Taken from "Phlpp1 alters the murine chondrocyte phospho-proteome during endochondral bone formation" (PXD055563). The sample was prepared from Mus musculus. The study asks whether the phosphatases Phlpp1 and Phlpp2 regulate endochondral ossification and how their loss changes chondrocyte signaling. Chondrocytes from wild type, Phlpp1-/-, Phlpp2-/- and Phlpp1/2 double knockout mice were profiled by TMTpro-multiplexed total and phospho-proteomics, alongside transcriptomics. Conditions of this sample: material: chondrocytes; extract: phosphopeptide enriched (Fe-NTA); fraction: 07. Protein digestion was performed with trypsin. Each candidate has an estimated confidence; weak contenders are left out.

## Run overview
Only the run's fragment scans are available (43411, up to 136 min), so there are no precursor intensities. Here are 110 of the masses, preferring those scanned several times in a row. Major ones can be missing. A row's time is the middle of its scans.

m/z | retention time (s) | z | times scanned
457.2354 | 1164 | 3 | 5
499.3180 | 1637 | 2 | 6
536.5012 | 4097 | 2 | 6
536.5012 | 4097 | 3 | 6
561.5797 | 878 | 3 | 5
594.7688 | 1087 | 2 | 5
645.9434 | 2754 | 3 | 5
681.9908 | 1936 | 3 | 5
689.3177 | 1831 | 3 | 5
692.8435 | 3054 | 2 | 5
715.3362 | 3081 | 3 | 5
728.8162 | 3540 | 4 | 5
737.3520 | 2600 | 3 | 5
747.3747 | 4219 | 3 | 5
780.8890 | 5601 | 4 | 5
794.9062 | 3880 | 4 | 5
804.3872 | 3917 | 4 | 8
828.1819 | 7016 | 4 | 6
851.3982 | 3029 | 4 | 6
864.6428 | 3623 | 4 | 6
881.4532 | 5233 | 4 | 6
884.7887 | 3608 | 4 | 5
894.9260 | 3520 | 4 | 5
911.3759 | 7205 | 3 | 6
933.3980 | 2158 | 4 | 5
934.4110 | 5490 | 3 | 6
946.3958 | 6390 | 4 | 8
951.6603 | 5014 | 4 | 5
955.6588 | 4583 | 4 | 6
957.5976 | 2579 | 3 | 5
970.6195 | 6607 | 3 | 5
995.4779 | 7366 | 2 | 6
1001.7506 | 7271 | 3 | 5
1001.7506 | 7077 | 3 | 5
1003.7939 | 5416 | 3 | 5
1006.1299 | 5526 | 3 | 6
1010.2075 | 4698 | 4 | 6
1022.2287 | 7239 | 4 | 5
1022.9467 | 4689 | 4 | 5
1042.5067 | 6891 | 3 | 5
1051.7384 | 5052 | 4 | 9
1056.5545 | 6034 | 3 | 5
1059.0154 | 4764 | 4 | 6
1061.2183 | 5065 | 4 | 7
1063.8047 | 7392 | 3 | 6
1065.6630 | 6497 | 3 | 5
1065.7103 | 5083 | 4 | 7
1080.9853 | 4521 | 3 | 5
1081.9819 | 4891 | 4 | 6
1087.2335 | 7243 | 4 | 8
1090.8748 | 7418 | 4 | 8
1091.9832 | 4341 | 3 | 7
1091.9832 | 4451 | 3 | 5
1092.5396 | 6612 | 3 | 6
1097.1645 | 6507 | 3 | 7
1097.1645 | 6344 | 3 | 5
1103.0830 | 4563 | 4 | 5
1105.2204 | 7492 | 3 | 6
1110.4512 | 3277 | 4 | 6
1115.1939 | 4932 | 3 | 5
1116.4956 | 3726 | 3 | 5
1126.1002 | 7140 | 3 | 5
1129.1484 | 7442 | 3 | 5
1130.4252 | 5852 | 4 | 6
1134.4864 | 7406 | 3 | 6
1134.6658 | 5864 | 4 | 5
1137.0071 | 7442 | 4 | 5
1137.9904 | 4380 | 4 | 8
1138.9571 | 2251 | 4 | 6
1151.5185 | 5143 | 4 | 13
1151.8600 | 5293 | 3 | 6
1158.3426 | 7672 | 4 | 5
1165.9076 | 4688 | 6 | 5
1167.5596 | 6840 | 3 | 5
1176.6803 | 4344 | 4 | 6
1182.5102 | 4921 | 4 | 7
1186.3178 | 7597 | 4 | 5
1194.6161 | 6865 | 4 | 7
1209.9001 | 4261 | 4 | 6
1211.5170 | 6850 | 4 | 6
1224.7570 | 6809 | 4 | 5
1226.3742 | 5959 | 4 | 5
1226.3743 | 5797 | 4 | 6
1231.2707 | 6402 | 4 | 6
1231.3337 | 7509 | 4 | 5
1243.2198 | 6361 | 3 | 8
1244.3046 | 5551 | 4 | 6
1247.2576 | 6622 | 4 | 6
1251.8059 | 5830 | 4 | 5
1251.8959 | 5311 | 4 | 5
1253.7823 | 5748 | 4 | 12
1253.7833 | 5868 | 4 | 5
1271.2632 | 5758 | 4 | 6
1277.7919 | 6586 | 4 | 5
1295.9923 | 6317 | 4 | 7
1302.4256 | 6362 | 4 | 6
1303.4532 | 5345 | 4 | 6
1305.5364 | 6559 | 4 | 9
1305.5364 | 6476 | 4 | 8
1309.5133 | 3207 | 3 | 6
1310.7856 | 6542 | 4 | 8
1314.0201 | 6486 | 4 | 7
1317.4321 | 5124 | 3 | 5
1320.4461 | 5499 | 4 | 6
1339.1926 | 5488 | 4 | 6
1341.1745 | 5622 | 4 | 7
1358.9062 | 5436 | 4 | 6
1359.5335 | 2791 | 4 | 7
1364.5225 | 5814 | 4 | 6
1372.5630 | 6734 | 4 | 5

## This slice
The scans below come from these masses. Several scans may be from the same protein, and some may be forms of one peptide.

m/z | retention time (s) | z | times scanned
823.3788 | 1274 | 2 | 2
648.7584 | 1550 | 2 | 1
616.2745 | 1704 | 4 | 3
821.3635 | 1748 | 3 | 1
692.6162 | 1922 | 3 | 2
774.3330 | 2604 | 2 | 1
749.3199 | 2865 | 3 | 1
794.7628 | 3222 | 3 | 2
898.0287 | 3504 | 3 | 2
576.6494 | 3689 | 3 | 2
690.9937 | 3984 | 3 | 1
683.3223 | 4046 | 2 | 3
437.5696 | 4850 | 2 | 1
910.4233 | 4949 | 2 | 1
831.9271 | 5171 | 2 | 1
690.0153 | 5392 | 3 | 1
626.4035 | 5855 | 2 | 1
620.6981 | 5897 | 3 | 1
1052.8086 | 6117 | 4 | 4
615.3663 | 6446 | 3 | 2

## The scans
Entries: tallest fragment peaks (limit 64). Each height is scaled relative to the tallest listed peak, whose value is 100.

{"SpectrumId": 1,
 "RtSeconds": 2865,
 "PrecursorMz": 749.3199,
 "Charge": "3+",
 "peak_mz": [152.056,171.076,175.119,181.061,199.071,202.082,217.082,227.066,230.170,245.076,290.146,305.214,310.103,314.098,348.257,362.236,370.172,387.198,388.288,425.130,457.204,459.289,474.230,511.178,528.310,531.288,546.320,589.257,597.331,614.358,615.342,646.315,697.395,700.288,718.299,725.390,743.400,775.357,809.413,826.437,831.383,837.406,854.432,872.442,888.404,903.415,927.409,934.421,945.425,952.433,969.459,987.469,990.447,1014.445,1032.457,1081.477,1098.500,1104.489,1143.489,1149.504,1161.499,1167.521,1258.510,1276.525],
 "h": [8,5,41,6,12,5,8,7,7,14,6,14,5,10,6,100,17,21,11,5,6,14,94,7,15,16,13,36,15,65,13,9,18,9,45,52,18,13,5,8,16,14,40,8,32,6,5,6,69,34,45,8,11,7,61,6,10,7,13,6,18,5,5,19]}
Peptide candidates:
1) (+304.21)-GPSS(+79.97)QEDESGGLEDSPDR (prob. 95%)
Explained peaks: b1 (362.236) | y4 (474.230) | y9 (945.425) | y10 (1032.457) | y6 (718.299) | y1 (175.119) | y5 (589.257) | y8 (888.404) | y3 (387.198) | y12 (1276.525) | b5-98 (743.400) | y11 (1161.499) | y3-17 (370.172) | y7 (831.383) | b3-18 (528.310) | cleaved tag (305.214) | b2 (459.289) | internal ED (245.076) | y11-18 (1143.489) | b4-98 (615.342) | b3 (546.320) | internal ES-18 (199.071) | y6-18 (700.288) | b7-98 (987.469) | internal ES (217.082) | b6-98 (872.442) | internal ED-18 (227.066) | y10-18 (1014.445) | y4-17 (457.204) | y2 (290.146) | internal SGG (202.082) | y12-18 (1258.510) | y9-18 (927.409)

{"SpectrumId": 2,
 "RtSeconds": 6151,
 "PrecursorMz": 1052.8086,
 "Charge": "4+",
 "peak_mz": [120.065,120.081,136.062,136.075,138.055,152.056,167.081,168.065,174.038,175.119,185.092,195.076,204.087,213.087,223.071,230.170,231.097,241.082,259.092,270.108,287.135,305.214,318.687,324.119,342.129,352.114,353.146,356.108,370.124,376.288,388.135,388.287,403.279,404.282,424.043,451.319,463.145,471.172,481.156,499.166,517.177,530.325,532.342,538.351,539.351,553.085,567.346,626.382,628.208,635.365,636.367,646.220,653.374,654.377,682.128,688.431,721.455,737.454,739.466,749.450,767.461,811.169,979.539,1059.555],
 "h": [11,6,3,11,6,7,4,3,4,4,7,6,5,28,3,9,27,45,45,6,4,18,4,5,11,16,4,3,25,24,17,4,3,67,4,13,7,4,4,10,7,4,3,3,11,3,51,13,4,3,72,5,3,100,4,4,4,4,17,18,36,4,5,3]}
Peptide candidates: unknown

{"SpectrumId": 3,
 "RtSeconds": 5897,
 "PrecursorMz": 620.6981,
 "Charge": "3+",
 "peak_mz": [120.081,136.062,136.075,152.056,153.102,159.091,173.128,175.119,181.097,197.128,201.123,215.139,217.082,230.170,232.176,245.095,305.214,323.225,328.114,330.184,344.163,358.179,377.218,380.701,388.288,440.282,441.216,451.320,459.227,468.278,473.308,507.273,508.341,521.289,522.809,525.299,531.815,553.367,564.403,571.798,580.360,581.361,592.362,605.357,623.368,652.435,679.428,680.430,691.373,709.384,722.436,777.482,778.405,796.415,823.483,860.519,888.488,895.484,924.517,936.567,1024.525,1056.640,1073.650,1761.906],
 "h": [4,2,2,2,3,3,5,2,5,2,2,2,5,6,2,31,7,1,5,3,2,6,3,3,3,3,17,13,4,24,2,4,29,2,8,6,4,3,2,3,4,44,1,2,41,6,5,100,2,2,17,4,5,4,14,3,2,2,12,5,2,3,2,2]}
Peptide candidates:
1) (+304.21)-YIVPM(+15.99)ITVDGK(+304.21) (prob. 99%)
Explained peaks: b3 (680.430) | b2 (581.361) | y3 (623.368) | internal PM(+15.99) (245.095) | y2 (508.341) | b1 (468.278) | y4 (722.436) | y5 (823.483) | y1 (451.320) | b5 (924.517) | cleaved tag (305.214) | a3 (652.435) | internal PM(+15.99)I (358.179) | y6 (936.567) | internal TV-28 (173.128) | b4 (777.482) | internal PM(+15.99)IT (459.227) | a1 (440.282) | b5-64 (860.519) | a2 (553.367) | internal VPM(+15.99) (344.163) | y3-18 (605.357) | internal VP (197.128) | internal IT (215.139) | imm(Y) (136.075) | internal TV (201.123)

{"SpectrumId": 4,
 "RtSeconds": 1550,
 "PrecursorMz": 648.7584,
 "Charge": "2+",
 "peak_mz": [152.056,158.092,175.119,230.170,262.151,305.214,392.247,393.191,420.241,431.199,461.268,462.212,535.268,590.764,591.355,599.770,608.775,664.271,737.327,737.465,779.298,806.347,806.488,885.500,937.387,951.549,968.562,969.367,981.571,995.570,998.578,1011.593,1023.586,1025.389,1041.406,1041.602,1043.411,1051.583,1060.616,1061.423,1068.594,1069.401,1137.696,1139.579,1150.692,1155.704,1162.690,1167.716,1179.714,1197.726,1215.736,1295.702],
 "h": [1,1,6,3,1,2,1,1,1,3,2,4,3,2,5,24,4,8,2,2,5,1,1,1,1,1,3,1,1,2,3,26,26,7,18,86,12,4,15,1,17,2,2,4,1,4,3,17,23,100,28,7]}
Peptide candidates:
1) (+304.21)-DDSDS(+79.97)MSR (prob. 90%)
Explained peaks: parent-98^2 (599.770) | y6-98 (664.271) | y1 (175.119) | y7-98 (779.298) | y4-98 (462.212) | b2 (535.268) | b4 (737.327) | cleaved tag (305.214) | b5-98 (806.347) | y3 (393.191) | b1 (420.241) | a1 (392.247) | y1-17 (158.092) | y2 (262.151) | b6-98 (937.387)

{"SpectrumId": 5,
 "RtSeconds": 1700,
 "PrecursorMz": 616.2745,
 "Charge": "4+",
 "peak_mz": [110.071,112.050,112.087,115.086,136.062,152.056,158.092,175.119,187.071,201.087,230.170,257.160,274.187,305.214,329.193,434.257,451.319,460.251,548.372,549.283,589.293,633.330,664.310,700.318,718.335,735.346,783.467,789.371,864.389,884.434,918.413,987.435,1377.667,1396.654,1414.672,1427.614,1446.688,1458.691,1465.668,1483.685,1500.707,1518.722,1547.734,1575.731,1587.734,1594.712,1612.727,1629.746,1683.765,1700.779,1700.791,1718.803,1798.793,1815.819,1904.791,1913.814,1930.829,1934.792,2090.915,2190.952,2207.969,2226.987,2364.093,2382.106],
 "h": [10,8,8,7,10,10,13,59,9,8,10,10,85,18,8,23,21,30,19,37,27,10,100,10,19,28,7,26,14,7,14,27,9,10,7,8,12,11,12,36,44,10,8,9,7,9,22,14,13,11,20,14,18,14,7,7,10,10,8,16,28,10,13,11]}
Peptide candidates:
1) (+304.21)-EDDAESGGRRS(+79.97)EAEEGEVR (prob. 55%)
2) (+304.21)-EDDAES(+79.97)GGRRSEAEEGEVR (prob. 45%)
Explained peaks for the leading candidate: b3 (664.310) | y2 (274.187) | y1 (175.119) | y14-98 (1500.707) | b2 (549.283) | y4 (460.251) | b4 (735.346) | y5 (589.293) | y9-98 (987.435) | y7 (789.371) | b1 (434.257) | y16-98 (1700.791) | y6 (718.335) | cleaved tag (305.214) | y17-98 (1815.819) | y8 (918.413) | y15-98 (1629.746) | b5 (864.389) | y1-17 (158.092) | b11-98 (1446.688) | y6-18 (700.318) | y2-17 (257.160) | y18-98 (1930.829) | b10 (1377.667) | internal DA (187.071) | b12-98 (1575.731) | internal AE (201.087) | b17-98 (2090.915) | imm(R-17) (112.087)

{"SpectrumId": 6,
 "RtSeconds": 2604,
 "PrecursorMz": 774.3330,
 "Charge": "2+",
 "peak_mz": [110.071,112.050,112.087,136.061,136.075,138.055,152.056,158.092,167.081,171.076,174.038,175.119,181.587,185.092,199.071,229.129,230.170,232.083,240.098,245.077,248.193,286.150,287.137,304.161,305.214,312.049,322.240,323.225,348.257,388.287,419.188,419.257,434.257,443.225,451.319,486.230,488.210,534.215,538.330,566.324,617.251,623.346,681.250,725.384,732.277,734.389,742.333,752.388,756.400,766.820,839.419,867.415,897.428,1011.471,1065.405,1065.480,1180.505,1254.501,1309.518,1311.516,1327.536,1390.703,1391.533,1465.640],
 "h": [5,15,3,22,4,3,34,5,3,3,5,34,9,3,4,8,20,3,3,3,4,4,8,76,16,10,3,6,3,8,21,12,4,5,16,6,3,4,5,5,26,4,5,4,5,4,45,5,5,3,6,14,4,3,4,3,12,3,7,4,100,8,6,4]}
Peptide candidates:
1) (+304.21)-NFGEDM(+15.99)DDER (prob. 99%)
Explained peaks: y2 (304.161) | parent-64^2 (742.333) | y1 (175.119) | y5-64 (617.251) | y3 (419.188) | cleaved tag (305.214) | b5 (867.415) | b1 (419.257) | b8-64 (1180.505) | y2-17 (287.137) | a5 (839.419) | b4 (752.388) | a2 (538.330) | b2 (566.324) | y5 (681.250) | y1-17 (158.092) | y6-64 (732.277) | b3 (623.346) | y9-64 (1065.405) | y4 (534.215) | y2-18 (286.150) | b7-64 (1065.480) | imm(R-17) (112.087)

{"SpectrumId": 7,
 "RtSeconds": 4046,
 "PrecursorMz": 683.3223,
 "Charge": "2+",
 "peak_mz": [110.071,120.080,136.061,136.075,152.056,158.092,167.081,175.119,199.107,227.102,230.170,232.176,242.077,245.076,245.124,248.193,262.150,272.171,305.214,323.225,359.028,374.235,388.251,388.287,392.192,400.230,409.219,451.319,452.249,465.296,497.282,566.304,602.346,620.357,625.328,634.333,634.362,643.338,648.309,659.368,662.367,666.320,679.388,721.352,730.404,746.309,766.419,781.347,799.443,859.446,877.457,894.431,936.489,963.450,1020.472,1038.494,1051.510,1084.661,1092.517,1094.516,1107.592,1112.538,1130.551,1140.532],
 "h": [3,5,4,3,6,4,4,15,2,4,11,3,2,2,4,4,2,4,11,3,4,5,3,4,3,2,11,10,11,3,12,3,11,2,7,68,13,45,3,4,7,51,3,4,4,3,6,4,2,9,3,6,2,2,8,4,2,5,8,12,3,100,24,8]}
Peptide candidates:
1) (+304.21)-S(+79.97)LDGAEFSR (prob. 99%)
Explained peaks: parent-98^2 (634.333) | y6 (666.320) | y1 (175.119) | y3 (409.219) | b3-98 (602.346) | cleaved tag (305.214) | b6-98 (859.446) | y8 (894.431) | imm(F) (120.080) | y2-17 (245.124) | b5-98 (730.404) | b4-98 (659.368) | y7 (781.347) | y1-17 (158.092) | y6-18 (648.309) | y3-17 (392.192) | y2 (262.150)

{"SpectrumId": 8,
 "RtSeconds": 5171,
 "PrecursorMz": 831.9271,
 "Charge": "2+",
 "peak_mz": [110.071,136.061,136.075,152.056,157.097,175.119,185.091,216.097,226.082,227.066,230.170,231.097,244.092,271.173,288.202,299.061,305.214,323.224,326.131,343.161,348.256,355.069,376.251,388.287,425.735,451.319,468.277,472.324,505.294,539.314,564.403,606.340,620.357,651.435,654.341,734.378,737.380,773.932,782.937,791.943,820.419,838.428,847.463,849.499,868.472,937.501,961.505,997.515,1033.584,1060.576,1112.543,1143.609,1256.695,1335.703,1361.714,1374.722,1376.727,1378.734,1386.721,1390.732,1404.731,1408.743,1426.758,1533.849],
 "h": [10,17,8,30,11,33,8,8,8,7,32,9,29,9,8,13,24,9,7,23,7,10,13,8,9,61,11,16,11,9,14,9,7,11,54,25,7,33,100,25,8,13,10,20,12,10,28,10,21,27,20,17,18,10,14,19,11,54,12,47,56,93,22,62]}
Peptide candidates:
1) (+304.21)-AETMTVS(+79.97)SLAIR (prob. 80%)
2) (+304.21)-AETMTVSS(+79.97)LAIR (prob. 20%)
Explained peaks for the leading candidate: parent-98^2 (782.937) | y1 (175.119) | y10-98 (1060.576) | cleaved tag (305.214) | y4 (472.324) | b1 (376.251) | b5 (838.428) | b2 (505.294) | b6 (937.501) | b3 (606.340) | y2-17 (271.173) | y2 (288.202) | b5-18 (820.419) | a1 (348.256) | b4 (737.380)

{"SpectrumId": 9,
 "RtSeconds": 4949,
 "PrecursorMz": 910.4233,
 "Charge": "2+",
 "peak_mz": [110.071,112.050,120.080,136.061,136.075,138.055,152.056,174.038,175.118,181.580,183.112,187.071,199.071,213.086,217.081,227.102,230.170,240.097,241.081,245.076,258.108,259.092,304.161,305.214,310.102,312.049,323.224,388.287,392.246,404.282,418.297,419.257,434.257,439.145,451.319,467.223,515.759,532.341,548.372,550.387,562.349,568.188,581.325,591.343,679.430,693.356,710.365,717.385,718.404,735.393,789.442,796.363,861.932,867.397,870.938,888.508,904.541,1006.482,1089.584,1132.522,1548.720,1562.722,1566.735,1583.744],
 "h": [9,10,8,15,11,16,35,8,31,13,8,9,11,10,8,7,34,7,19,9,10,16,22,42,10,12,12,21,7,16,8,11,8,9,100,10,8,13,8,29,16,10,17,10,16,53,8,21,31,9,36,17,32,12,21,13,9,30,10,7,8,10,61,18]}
Peptide candidates: no confident match

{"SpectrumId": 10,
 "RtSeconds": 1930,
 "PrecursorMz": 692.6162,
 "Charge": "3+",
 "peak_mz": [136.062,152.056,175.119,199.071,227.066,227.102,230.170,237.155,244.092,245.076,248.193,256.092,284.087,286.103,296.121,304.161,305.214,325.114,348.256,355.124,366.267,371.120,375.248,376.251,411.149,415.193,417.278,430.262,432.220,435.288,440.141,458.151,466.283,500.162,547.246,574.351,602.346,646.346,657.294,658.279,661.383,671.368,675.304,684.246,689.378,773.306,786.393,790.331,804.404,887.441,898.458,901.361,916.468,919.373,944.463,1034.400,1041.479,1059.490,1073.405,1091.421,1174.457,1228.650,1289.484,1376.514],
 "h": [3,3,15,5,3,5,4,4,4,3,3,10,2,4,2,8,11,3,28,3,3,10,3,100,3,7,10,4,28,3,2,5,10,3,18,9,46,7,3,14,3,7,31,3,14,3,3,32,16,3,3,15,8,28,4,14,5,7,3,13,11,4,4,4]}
Peptide candidates:
1) (+304.21)-APESDT(+79.97)GDEDQDQER (prob. 99%)
Explained peaks: b1 (376.251) | b3 (602.346) | y6 (790.331) | y5 (675.304) | y7 (919.373) | y3 (432.220) | a1 (348.256) | y4 (547.246) | b5 (804.404) | y7-18 (901.361) | y1 (175.119) | y8 (1034.400) | y5-17 (658.279) | b4 (689.378) | y9 (1091.421) | y10-98 (1174.457) | cleaved tag (305.214) | a3 (574.351) | y2 (304.161) | b4-18 (671.368) | b8-98 (1059.490) | y3-17 (415.193) | internal PE (227.102) | y11-98 (1289.484) | b7-98 (944.463) | y12-98 (1376.514) | internal DQ (244.092) | y5-18 (657.294) | b6-98 (887.441) | a4 (661.383) | internal DE-18 (227.066) | internal DE (245.076) | y9-18 (1073.405) | b5-18 (786.393) | y6-17 (773.306)

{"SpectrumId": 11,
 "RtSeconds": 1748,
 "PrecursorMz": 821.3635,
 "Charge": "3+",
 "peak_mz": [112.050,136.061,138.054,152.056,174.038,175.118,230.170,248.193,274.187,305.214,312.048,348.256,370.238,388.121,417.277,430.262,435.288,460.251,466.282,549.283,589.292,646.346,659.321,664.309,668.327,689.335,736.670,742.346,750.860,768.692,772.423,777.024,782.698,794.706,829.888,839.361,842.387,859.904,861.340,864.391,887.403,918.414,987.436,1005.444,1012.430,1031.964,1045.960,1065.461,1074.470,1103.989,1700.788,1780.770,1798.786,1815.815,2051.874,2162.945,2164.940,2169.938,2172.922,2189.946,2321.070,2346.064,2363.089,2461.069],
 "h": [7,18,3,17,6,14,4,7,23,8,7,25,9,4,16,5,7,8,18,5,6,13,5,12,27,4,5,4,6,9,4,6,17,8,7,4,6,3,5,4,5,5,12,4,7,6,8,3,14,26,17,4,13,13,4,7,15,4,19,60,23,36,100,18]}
Peptide candidates:
1) (+304.21)-EDDAESGGRRS(+79.97)EAEEGEVR (prob. 80%)
2) (+304.21)-EDDAES(+79.97)GGRRSEAEEGEVR (prob. 20%)
Explained peaks for the leading candidate: y2 (274.187) | y16-98 (1700.788) | y1 (175.118) | y17-98 (1815.815) | b3 (664.309) | y9-98 (987.436) | y4 (460.251) | b17-98^2 (1045.960) | cleaved tag (305.214) | y14-98^2 (750.860) | y5 (589.292) | b2 (549.283) | y8 (918.414) | y16-18 (1780.770) | b10^2 (689.335) | b5 (864.391) | b8 (1065.461)

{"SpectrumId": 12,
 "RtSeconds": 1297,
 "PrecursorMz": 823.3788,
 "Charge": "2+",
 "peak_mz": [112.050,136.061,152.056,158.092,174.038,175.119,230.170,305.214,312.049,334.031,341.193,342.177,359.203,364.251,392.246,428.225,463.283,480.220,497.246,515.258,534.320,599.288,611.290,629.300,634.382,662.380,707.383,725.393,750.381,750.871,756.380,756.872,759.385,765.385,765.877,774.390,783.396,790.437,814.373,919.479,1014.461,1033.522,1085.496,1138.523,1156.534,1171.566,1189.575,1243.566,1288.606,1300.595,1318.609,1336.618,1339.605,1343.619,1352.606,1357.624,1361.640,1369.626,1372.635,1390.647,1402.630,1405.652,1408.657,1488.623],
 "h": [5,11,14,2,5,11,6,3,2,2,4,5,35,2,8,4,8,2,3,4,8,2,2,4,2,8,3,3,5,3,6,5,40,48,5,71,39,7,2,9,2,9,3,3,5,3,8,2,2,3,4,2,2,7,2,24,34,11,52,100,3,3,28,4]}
Peptide candidates:
1) (+304.21)-SAAQQENSS(+79.97)PSR (prob. 98%)
Explained peaks: parent-98^2 (774.390) | y3 (359.203) | y1 (175.119) | b6 (919.479) | b7 (1033.522) | b9-98 (1189.575) | b4 (662.380) | b3 (534.320) | b1 (392.246) | b2 (463.283) | b5 (790.437) | y3-17 (342.177) | y11-98 (1156.534) | y4-98 (428.225) | y5-98 (515.258) | y6-98 (629.300) | y3-18 (341.193) | cleaved tag (305.214) | y10-98 (1085.496) | y1-17 (158.092) | y9-98 (1014.461) | a1 (364.251) | a4 (634.382) | parent-18^2 (814.373)

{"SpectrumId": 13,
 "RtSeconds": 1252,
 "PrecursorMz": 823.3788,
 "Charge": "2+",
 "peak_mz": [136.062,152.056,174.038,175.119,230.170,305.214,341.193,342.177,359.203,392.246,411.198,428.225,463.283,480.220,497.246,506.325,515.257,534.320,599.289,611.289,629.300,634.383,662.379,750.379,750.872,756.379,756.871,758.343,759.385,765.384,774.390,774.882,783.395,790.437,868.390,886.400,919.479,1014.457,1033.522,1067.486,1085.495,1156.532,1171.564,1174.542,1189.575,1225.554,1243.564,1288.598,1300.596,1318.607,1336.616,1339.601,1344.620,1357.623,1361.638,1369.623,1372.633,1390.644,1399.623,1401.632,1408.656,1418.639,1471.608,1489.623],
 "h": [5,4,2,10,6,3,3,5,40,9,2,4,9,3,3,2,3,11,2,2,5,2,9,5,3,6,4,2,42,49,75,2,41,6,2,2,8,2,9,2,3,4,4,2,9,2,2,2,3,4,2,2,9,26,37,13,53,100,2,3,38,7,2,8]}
Same precursor as scan 12. The peaks in common include that scan's b2, b3, b4, b5, b6, b7, y1 and y3.
Peptide candidates:
1) (+304.21)-SAAQQENSS(+79.97)PSR (prob. 95%)
Explained peaks: parent-98^2 (774.390) | y3 (359.203) | b3 (534.320) | y1 (175.119) | b4 (662.379) | b1 (392.246) | b7 (1033.522) | b9-98 (1189.575) | b2 (463.283) | b6 (919.479) | b5 (790.437) | y3-17 (342.177) | y6-98 (629.300) | y4-98 (428.225) | y11-98 (1156.532) | y3-18 (341.193) | y5-98 (515.257) | y10-98 (1085.495) | cleaved tag (305.214) | y9-98 (1014.457) | y8-98 (886.400) | a4 (634.383) | y7-98 (758.343) | a3 (506.325)

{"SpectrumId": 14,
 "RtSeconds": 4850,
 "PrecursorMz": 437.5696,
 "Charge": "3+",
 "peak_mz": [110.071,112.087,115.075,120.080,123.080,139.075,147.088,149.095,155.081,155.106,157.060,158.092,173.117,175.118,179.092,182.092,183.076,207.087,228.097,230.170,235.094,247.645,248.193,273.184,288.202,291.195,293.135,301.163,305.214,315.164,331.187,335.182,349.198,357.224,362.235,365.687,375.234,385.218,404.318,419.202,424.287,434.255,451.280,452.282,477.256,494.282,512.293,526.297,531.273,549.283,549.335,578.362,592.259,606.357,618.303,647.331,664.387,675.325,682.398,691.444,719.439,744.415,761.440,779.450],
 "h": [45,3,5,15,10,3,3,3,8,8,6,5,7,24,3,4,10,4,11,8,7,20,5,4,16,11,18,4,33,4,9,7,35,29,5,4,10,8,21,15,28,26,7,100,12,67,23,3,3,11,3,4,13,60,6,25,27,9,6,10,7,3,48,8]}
Peptide candidates:
1) (+304.21)-FPGIHS(+79.97)LR (prob. 99%)
Explained peaks: b1 (452.282) | y4-98 (494.282) | b3 (606.357) | y7-98 (761.440) | imm(H) (110.071) | cleaved tag (305.214) | y3-98 (357.224) | a1 (424.287) | y6-98 (664.387) | y1 (175.118) | y4-98^2 (247.645) | y2 (288.202) | imm(F) (120.080) | y4 (592.259) | a4 (691.444) | internal PG (155.081) | b4 (719.439) | y1-17 (158.092) | a3 (578.362) | b2 (549.335) | imm(R-17) (112.087)

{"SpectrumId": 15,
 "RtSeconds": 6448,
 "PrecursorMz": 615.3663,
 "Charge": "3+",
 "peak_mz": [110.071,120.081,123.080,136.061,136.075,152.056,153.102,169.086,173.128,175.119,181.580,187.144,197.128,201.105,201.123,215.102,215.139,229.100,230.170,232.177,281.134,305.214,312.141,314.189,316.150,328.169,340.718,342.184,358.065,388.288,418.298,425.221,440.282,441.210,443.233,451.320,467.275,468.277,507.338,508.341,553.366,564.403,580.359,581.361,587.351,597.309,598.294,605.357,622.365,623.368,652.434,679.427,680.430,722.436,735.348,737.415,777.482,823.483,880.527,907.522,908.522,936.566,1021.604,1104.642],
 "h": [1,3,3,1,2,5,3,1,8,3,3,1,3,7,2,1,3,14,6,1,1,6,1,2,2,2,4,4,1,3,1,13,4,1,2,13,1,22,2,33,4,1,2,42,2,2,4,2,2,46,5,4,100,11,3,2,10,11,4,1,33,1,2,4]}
Relative to scan 3, the neutral mass is about 16.00 Da lighter. Shared peaks include scan 3's b3, b4, y1, y2, y3, y4, y5 and y6. Shifted by that mass: scan 3's b5 to 908.522.
Peptide candidates:
1) (+304.21)-YIVPMITVDGK(+304.21) (prob. 99%)
Explained peaks: b3 (680.430) | y3 (623.368) | b2 (581.361) | b5 (908.522) | y2 (508.341) | b1 (468.277) | internal PM (229.100) | y1 (451.320) | y5 (823.483) | y4 (722.436) | b4 (777.482) | internal TV-28 (173.128) | internal PM-28 (201.105) | cleaved tag (305.214) | a3 (652.434) | internal PMI (342.184) | a5 (880.527) | b7-18 (1104.642) | a1 (440.282) | a2 (553.366) | internal IT (215.139) | internal VP (197.128) | internal VPM (328.169) | internal TV (201.123) | y3-18 (605.357) | internal PMIT (443.233) | imm(Y) (136.075) | internal TVD (316.150) | b6 (1021.604) | internal IT-28 (187.144) | y6 (936.566) | internal VD (215.102)

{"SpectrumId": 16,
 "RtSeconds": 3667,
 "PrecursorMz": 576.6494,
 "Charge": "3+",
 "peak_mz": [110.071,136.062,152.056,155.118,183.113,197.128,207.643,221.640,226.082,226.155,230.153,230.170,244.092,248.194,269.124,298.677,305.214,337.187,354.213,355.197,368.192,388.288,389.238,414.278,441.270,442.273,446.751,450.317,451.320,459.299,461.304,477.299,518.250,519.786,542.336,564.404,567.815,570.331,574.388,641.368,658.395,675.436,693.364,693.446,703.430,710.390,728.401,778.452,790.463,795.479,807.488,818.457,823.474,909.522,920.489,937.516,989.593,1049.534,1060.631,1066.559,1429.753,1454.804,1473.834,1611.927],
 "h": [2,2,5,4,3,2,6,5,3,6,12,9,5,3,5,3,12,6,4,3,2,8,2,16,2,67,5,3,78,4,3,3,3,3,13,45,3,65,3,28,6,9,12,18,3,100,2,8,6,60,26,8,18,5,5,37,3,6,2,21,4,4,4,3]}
Peptide candidates:
1) (+304.21)-HQAS(+79.97)INELK(+304.21) (prob. 99%)
Explained peaks: b4-98 (710.390) | y1 (451.320) | b1 (442.273) | b2 (570.331) | y2 (564.404) | b6-98 (937.516) | b3 (641.368) | y4 (807.488) | b7-98 (1066.559) | b5-98 (823.474) | y3 (693.446) | a1 (414.278) | a2 (542.336) | cleaved tag (305.214) | y3-18 (675.436) | y4-17 (790.463) | b1^2 (221.640) | internal NE (244.092) | b6^2 (518.250) | y6-98 (989.593) | internal NE-18 (226.082) | y7-98 (1060.631) | imm(H) (110.071)

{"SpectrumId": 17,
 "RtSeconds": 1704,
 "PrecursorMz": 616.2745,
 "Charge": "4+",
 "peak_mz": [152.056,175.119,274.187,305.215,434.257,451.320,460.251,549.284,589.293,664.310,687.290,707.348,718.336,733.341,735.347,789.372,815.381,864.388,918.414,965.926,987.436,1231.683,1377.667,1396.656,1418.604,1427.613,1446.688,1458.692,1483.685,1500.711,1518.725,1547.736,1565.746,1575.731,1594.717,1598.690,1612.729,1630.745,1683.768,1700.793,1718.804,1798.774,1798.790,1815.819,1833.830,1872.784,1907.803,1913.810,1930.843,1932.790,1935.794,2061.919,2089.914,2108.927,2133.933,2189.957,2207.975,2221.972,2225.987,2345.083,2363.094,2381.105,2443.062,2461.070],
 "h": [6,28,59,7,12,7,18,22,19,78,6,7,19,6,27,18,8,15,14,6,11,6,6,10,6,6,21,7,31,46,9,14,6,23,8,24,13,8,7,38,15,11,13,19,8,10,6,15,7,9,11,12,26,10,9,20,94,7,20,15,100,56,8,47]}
Peptide candidates:
1) (+304.21)-EDDAESGGRRS(+79.97)EAEEGEVR (prob. 98%)
Explained peaks: b3 (664.310) | y2 (274.187) | y14-98 (1500.711) | y16-98 (1700.793) | y1 (175.119) | b4 (735.347) | y14 (1598.690) | b12-98 (1575.731) | b2 (549.284) | b11-98 (1446.688) | y5 (589.293) | y6 (718.336) | y17-98 (1815.819) | y4 (460.251) | y7 (789.372) | y17 (1913.810) | b5 (864.388) | y8 (918.414) | b1 (434.257) | y9-98 (987.436) | y16 (1798.774) | y15-98^2 (815.381) | cleaved tag (305.215) | y13-98^2 (707.348) | y18-98 (1930.843) | b10 (1377.667) | y18-98^2 (965.926) | b16^3 (687.290)

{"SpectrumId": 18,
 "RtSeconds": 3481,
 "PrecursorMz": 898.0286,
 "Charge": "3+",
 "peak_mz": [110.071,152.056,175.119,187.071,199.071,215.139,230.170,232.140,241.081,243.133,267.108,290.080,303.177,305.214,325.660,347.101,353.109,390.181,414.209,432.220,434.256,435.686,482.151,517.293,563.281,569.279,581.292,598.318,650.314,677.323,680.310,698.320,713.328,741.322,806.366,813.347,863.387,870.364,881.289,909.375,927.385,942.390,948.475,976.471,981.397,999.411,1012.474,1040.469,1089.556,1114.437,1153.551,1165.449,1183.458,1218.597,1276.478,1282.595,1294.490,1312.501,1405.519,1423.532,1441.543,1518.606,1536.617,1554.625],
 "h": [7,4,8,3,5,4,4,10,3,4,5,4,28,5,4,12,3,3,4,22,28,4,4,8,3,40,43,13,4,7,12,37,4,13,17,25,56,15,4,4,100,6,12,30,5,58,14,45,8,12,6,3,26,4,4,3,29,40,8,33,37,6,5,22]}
Peptide candidates:
1) (+304.21)-EM(+15.99)C(+57.02)EGLLEES(+79.97)DGEDEHEAGR (prob. 99%)
Explained peaks: b5 (927.385) | y9 (999.411) | b5-64 (863.387) | b6 (1040.469) | b2 (581.292) | y5 (569.279) | y12-98 (1312.501) | y13-98 (1441.543) | y6 (698.320) | b6-64 (976.471) | b1 (434.256) | y3 (303.177) | y11-98 (1183.458) | y7 (813.347) | y14-98 (1554.625) | y4 (432.220) | b4-64 (806.366) | b4 (870.364) | a6 (1012.474) | b3 (741.322) | y6-18 (680.310) | y10 (1114.437) | internal C(+57.02)EG (347.101) | y2 (232.140) | b2-64 (517.293) | b7-64 (1089.556) | y1 (175.119) | b3-64 (677.323) | imm(H) (110.071) | y8 (942.390) | b7 (1153.551) | internal EH (267.108) | y9-18 (981.397) | cleaved tag (305.214) | internal LE (243.133) | b8-64 (1218.597) | b5-18 (909.375) | a3 (713.328) | y4-18 (414.209) | internal C(+57.02)E (290.080) | internal LE-28 (215.139) | internal EG (187.071) | b8 (1282.595) | b2-18 (563.281)

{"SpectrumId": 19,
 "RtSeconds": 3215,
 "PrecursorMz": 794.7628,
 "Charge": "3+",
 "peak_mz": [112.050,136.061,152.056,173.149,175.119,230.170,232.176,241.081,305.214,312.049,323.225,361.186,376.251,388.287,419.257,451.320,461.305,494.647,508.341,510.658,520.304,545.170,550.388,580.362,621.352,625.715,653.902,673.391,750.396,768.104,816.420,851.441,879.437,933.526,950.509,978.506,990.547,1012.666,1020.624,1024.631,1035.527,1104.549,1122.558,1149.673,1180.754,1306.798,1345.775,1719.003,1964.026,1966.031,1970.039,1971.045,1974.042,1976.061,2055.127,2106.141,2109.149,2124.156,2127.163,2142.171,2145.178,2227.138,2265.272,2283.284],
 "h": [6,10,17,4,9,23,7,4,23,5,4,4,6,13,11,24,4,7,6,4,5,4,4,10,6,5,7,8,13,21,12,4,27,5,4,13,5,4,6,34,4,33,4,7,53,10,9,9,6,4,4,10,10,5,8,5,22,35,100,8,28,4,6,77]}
Peptide candidates:
1) (+304.21)-NTTEEVGS(+79.97)PAK(+304.21)EK(+304.21) (prob. 99%)
Explained peaks: y5 (1180.754) | b8-98 (1104.549) | b5 (879.437) | y1 (451.320) | cleaved tag (305.214) | b6 (978.506) | b4 (750.396) | b1 (419.257) | y2 (580.362) | y7-98 (1306.798) | y7-98^2 (653.902) | y12 (1964.026) | b3 (621.352) | b2 (520.304) | y12-98^2 (933.526) | b7 (1035.527) | a6 (950.509) | a5 (851.441) | y3 (1012.666)

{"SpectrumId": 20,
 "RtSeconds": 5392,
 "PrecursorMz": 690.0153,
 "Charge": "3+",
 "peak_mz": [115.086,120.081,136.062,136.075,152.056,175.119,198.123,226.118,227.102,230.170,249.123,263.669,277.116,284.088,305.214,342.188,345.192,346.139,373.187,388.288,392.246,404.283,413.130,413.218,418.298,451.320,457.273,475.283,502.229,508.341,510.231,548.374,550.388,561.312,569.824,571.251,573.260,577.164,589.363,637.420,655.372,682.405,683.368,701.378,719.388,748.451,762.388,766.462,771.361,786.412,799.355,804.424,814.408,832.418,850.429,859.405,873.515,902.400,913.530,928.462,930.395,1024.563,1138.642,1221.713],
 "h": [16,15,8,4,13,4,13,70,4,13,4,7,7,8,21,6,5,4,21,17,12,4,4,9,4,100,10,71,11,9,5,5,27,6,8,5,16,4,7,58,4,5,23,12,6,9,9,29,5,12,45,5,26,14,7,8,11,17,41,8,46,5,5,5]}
Peptide candidates:
1) (+304.21)-ST(+79.97)PEMPQFESVK(+304.21) (prob. 98%)
Explained peaks: y1 (451.320) | b2-98 (475.283) | internal PQ (226.118) | y3 (637.420) | b5 (930.395) | b4 (799.355) | y5 (913.530) | y4 (766.462) | y2 (550.388) | internal PQF (373.187) | cleaved tag (305.214) | a5 (902.400) | b2 (573.260) | imm(F) (120.081) | b5-98 (832.418) | internal PQ-28 (198.123) | b1 (392.246) | b4-98 (701.378) | internal PQFE (502.229) | y5^2 (457.273) | y4-18 (748.451) | y7^2 (569.824) | internal FE (277.116) | y7-17^2 (561.312) | y6-17 (1024.563) | a4 (771.361) | y7 (1138.642) | internal PE (227.102) | internal FE-28 (249.123)

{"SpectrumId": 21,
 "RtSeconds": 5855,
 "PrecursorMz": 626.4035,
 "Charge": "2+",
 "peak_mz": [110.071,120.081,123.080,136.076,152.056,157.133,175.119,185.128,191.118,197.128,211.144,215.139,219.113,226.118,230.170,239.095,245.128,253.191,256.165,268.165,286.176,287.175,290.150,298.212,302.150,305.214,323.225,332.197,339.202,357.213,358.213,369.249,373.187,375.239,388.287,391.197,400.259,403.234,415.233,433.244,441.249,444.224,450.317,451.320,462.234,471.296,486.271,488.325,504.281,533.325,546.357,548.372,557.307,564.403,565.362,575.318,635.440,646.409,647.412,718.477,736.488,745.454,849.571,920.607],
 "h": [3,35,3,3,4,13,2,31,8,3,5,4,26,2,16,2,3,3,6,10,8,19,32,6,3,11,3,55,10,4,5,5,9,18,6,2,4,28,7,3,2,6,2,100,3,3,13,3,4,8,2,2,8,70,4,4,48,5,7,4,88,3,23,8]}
Peptide candidates:
1) IAFAITAIK(+304.21) (prob. 99%)
Explained peaks: y1 (451.320) | y4 (736.488) | y2 (564.403) | b3 (332.197) | y3 (635.440) | imm(F) (120.081) | internal AFA (290.150) | b2 (185.128) | b4 (403.234) | internal AF (219.113) | y5 (849.571) | a4 (375.239) | a2 (157.133) | cleaved tag (305.214) | internal AIT-18 (268.165) | internal AF-28 (191.118) | y6 (920.607) | internal AIT (286.176) | internal AITA (357.213) | internal IT (215.139) | y4-18 (718.477) | internal FAIT (433.244) | internal IT-18 (197.128)

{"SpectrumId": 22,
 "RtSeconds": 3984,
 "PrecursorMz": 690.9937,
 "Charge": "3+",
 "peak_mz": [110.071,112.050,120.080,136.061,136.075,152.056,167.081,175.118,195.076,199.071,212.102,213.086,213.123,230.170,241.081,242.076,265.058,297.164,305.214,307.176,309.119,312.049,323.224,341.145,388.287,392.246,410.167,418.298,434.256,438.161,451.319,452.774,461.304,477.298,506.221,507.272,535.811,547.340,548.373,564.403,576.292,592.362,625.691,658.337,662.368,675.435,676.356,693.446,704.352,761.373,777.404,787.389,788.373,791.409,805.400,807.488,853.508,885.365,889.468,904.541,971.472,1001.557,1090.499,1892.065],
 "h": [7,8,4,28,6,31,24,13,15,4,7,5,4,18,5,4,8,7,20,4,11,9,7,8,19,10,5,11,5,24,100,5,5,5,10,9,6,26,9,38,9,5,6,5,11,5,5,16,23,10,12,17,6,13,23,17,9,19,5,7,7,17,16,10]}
Peptide candidates:
1) (+304.21)-SDS(+79.97)QTPS(+79.97)PNEIK(+304.21) (prob. 90%)
2) (+304.21)-SDSQT(+79.97)PS(+79.97)PNEIK(+304.21) (prob. 10%)
Explained peaks for the leading candidate: y1 (451.319) | y2 (564.403) | b4-98 (704.352) | b5-98 (805.400) | cleaved tag (305.214) | b5-18 (885.365) | y4 (807.488) | y3 (693.446) | b1 (392.246) | b3-98 (576.292) | b2 (507.272) | internal PNE (341.145) | y5 (904.541) | y7-98^2 (535.811) | y5^2 (452.774) | parent-98^3 (658.337) | y3-18 (675.435)

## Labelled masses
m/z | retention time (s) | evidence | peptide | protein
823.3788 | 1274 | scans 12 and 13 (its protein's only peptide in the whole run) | (+304.21)-SAAQQENSS(+79.97)PSR | Cdkn2aip (rests on one peptide)
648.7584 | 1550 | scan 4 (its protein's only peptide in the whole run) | (+304.21)-DDSDS(+79.97)MSR | Avpr1a (rests on one peptide)
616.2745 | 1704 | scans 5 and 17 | (+304.21)-EDDAESGGRRS(+79.97)EAEEGEVR | Epb41l1
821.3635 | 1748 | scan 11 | (+304.21)-EDDAESGGRRS(+79.97)EAEEGEVR (site uncertain) | Epb41l1
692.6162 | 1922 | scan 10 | (+304.21)-APESDT(+79.97)GDEDQDQER | a variant or close relative of Epb41l1
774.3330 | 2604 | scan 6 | (+304.21)-NFGEDM(+15.99)DDER | Pabpc1
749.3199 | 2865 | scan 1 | (+304.21)-GPSS(+79.97)QEDESGGLEDSPDR | Epb41l1
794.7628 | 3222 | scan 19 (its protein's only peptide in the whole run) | (+304.21)-NTTEEVGS(+79.97)PAK(+304.21)EK(+304.21) | Tut7 (rests on one peptide)
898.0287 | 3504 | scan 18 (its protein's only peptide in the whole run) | (+304.21)-EM(+15.99)C(+57.02)EGLLEES(+79.97)DGEDEHEAGR | Nop53 (rests on one peptide)
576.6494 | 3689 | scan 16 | (+304.21)-HQAS(+79.97)INELK(+304.21) | Epb41l1
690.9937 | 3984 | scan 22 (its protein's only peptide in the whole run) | (+304.21)-SDS(+79.97)QTPS(+79.97)PNEIK(+304.21) (site uncertain) | Hoxc10 (rests on one peptide)
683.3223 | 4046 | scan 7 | (+304.21)-S(+79.97)LDGAEFSR | Epb41l1
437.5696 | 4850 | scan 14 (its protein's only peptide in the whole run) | (+304.21)-FPGIHS(+79.97)LR | Pdgfrb (rests on one peptide)
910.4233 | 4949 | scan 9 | unknown | -
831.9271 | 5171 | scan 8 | (+304.21)-AETMTVS(+79.97)SLAIR (site uncertain) | Epb41l1
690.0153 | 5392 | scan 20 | (+304.21)-ST(+79.97)PEMPQFESVK(+304.21) | Epb41l1
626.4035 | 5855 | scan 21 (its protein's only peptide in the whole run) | IAFAITAIK(+304.21) | Rps18 (rests on one peptide)
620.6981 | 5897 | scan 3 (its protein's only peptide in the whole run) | (+304.21)-YIVPM(+15.99)ITVDGK(+304.21) | Akr1a1 (rests on one peptide)
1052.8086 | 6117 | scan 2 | unknown | -
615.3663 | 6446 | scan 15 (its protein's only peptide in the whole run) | (+304.21)-YIVPMITVDGK(+304.21) | Akr1a1 (rests on one peptide)

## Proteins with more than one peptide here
- Scans 1, 5, 7, 8, 10, 11, 16, 17 and 20: 7 peptides of Band 4.1-like protein 1 (Epb41l1, Q9Z2H5) or of its close relatives.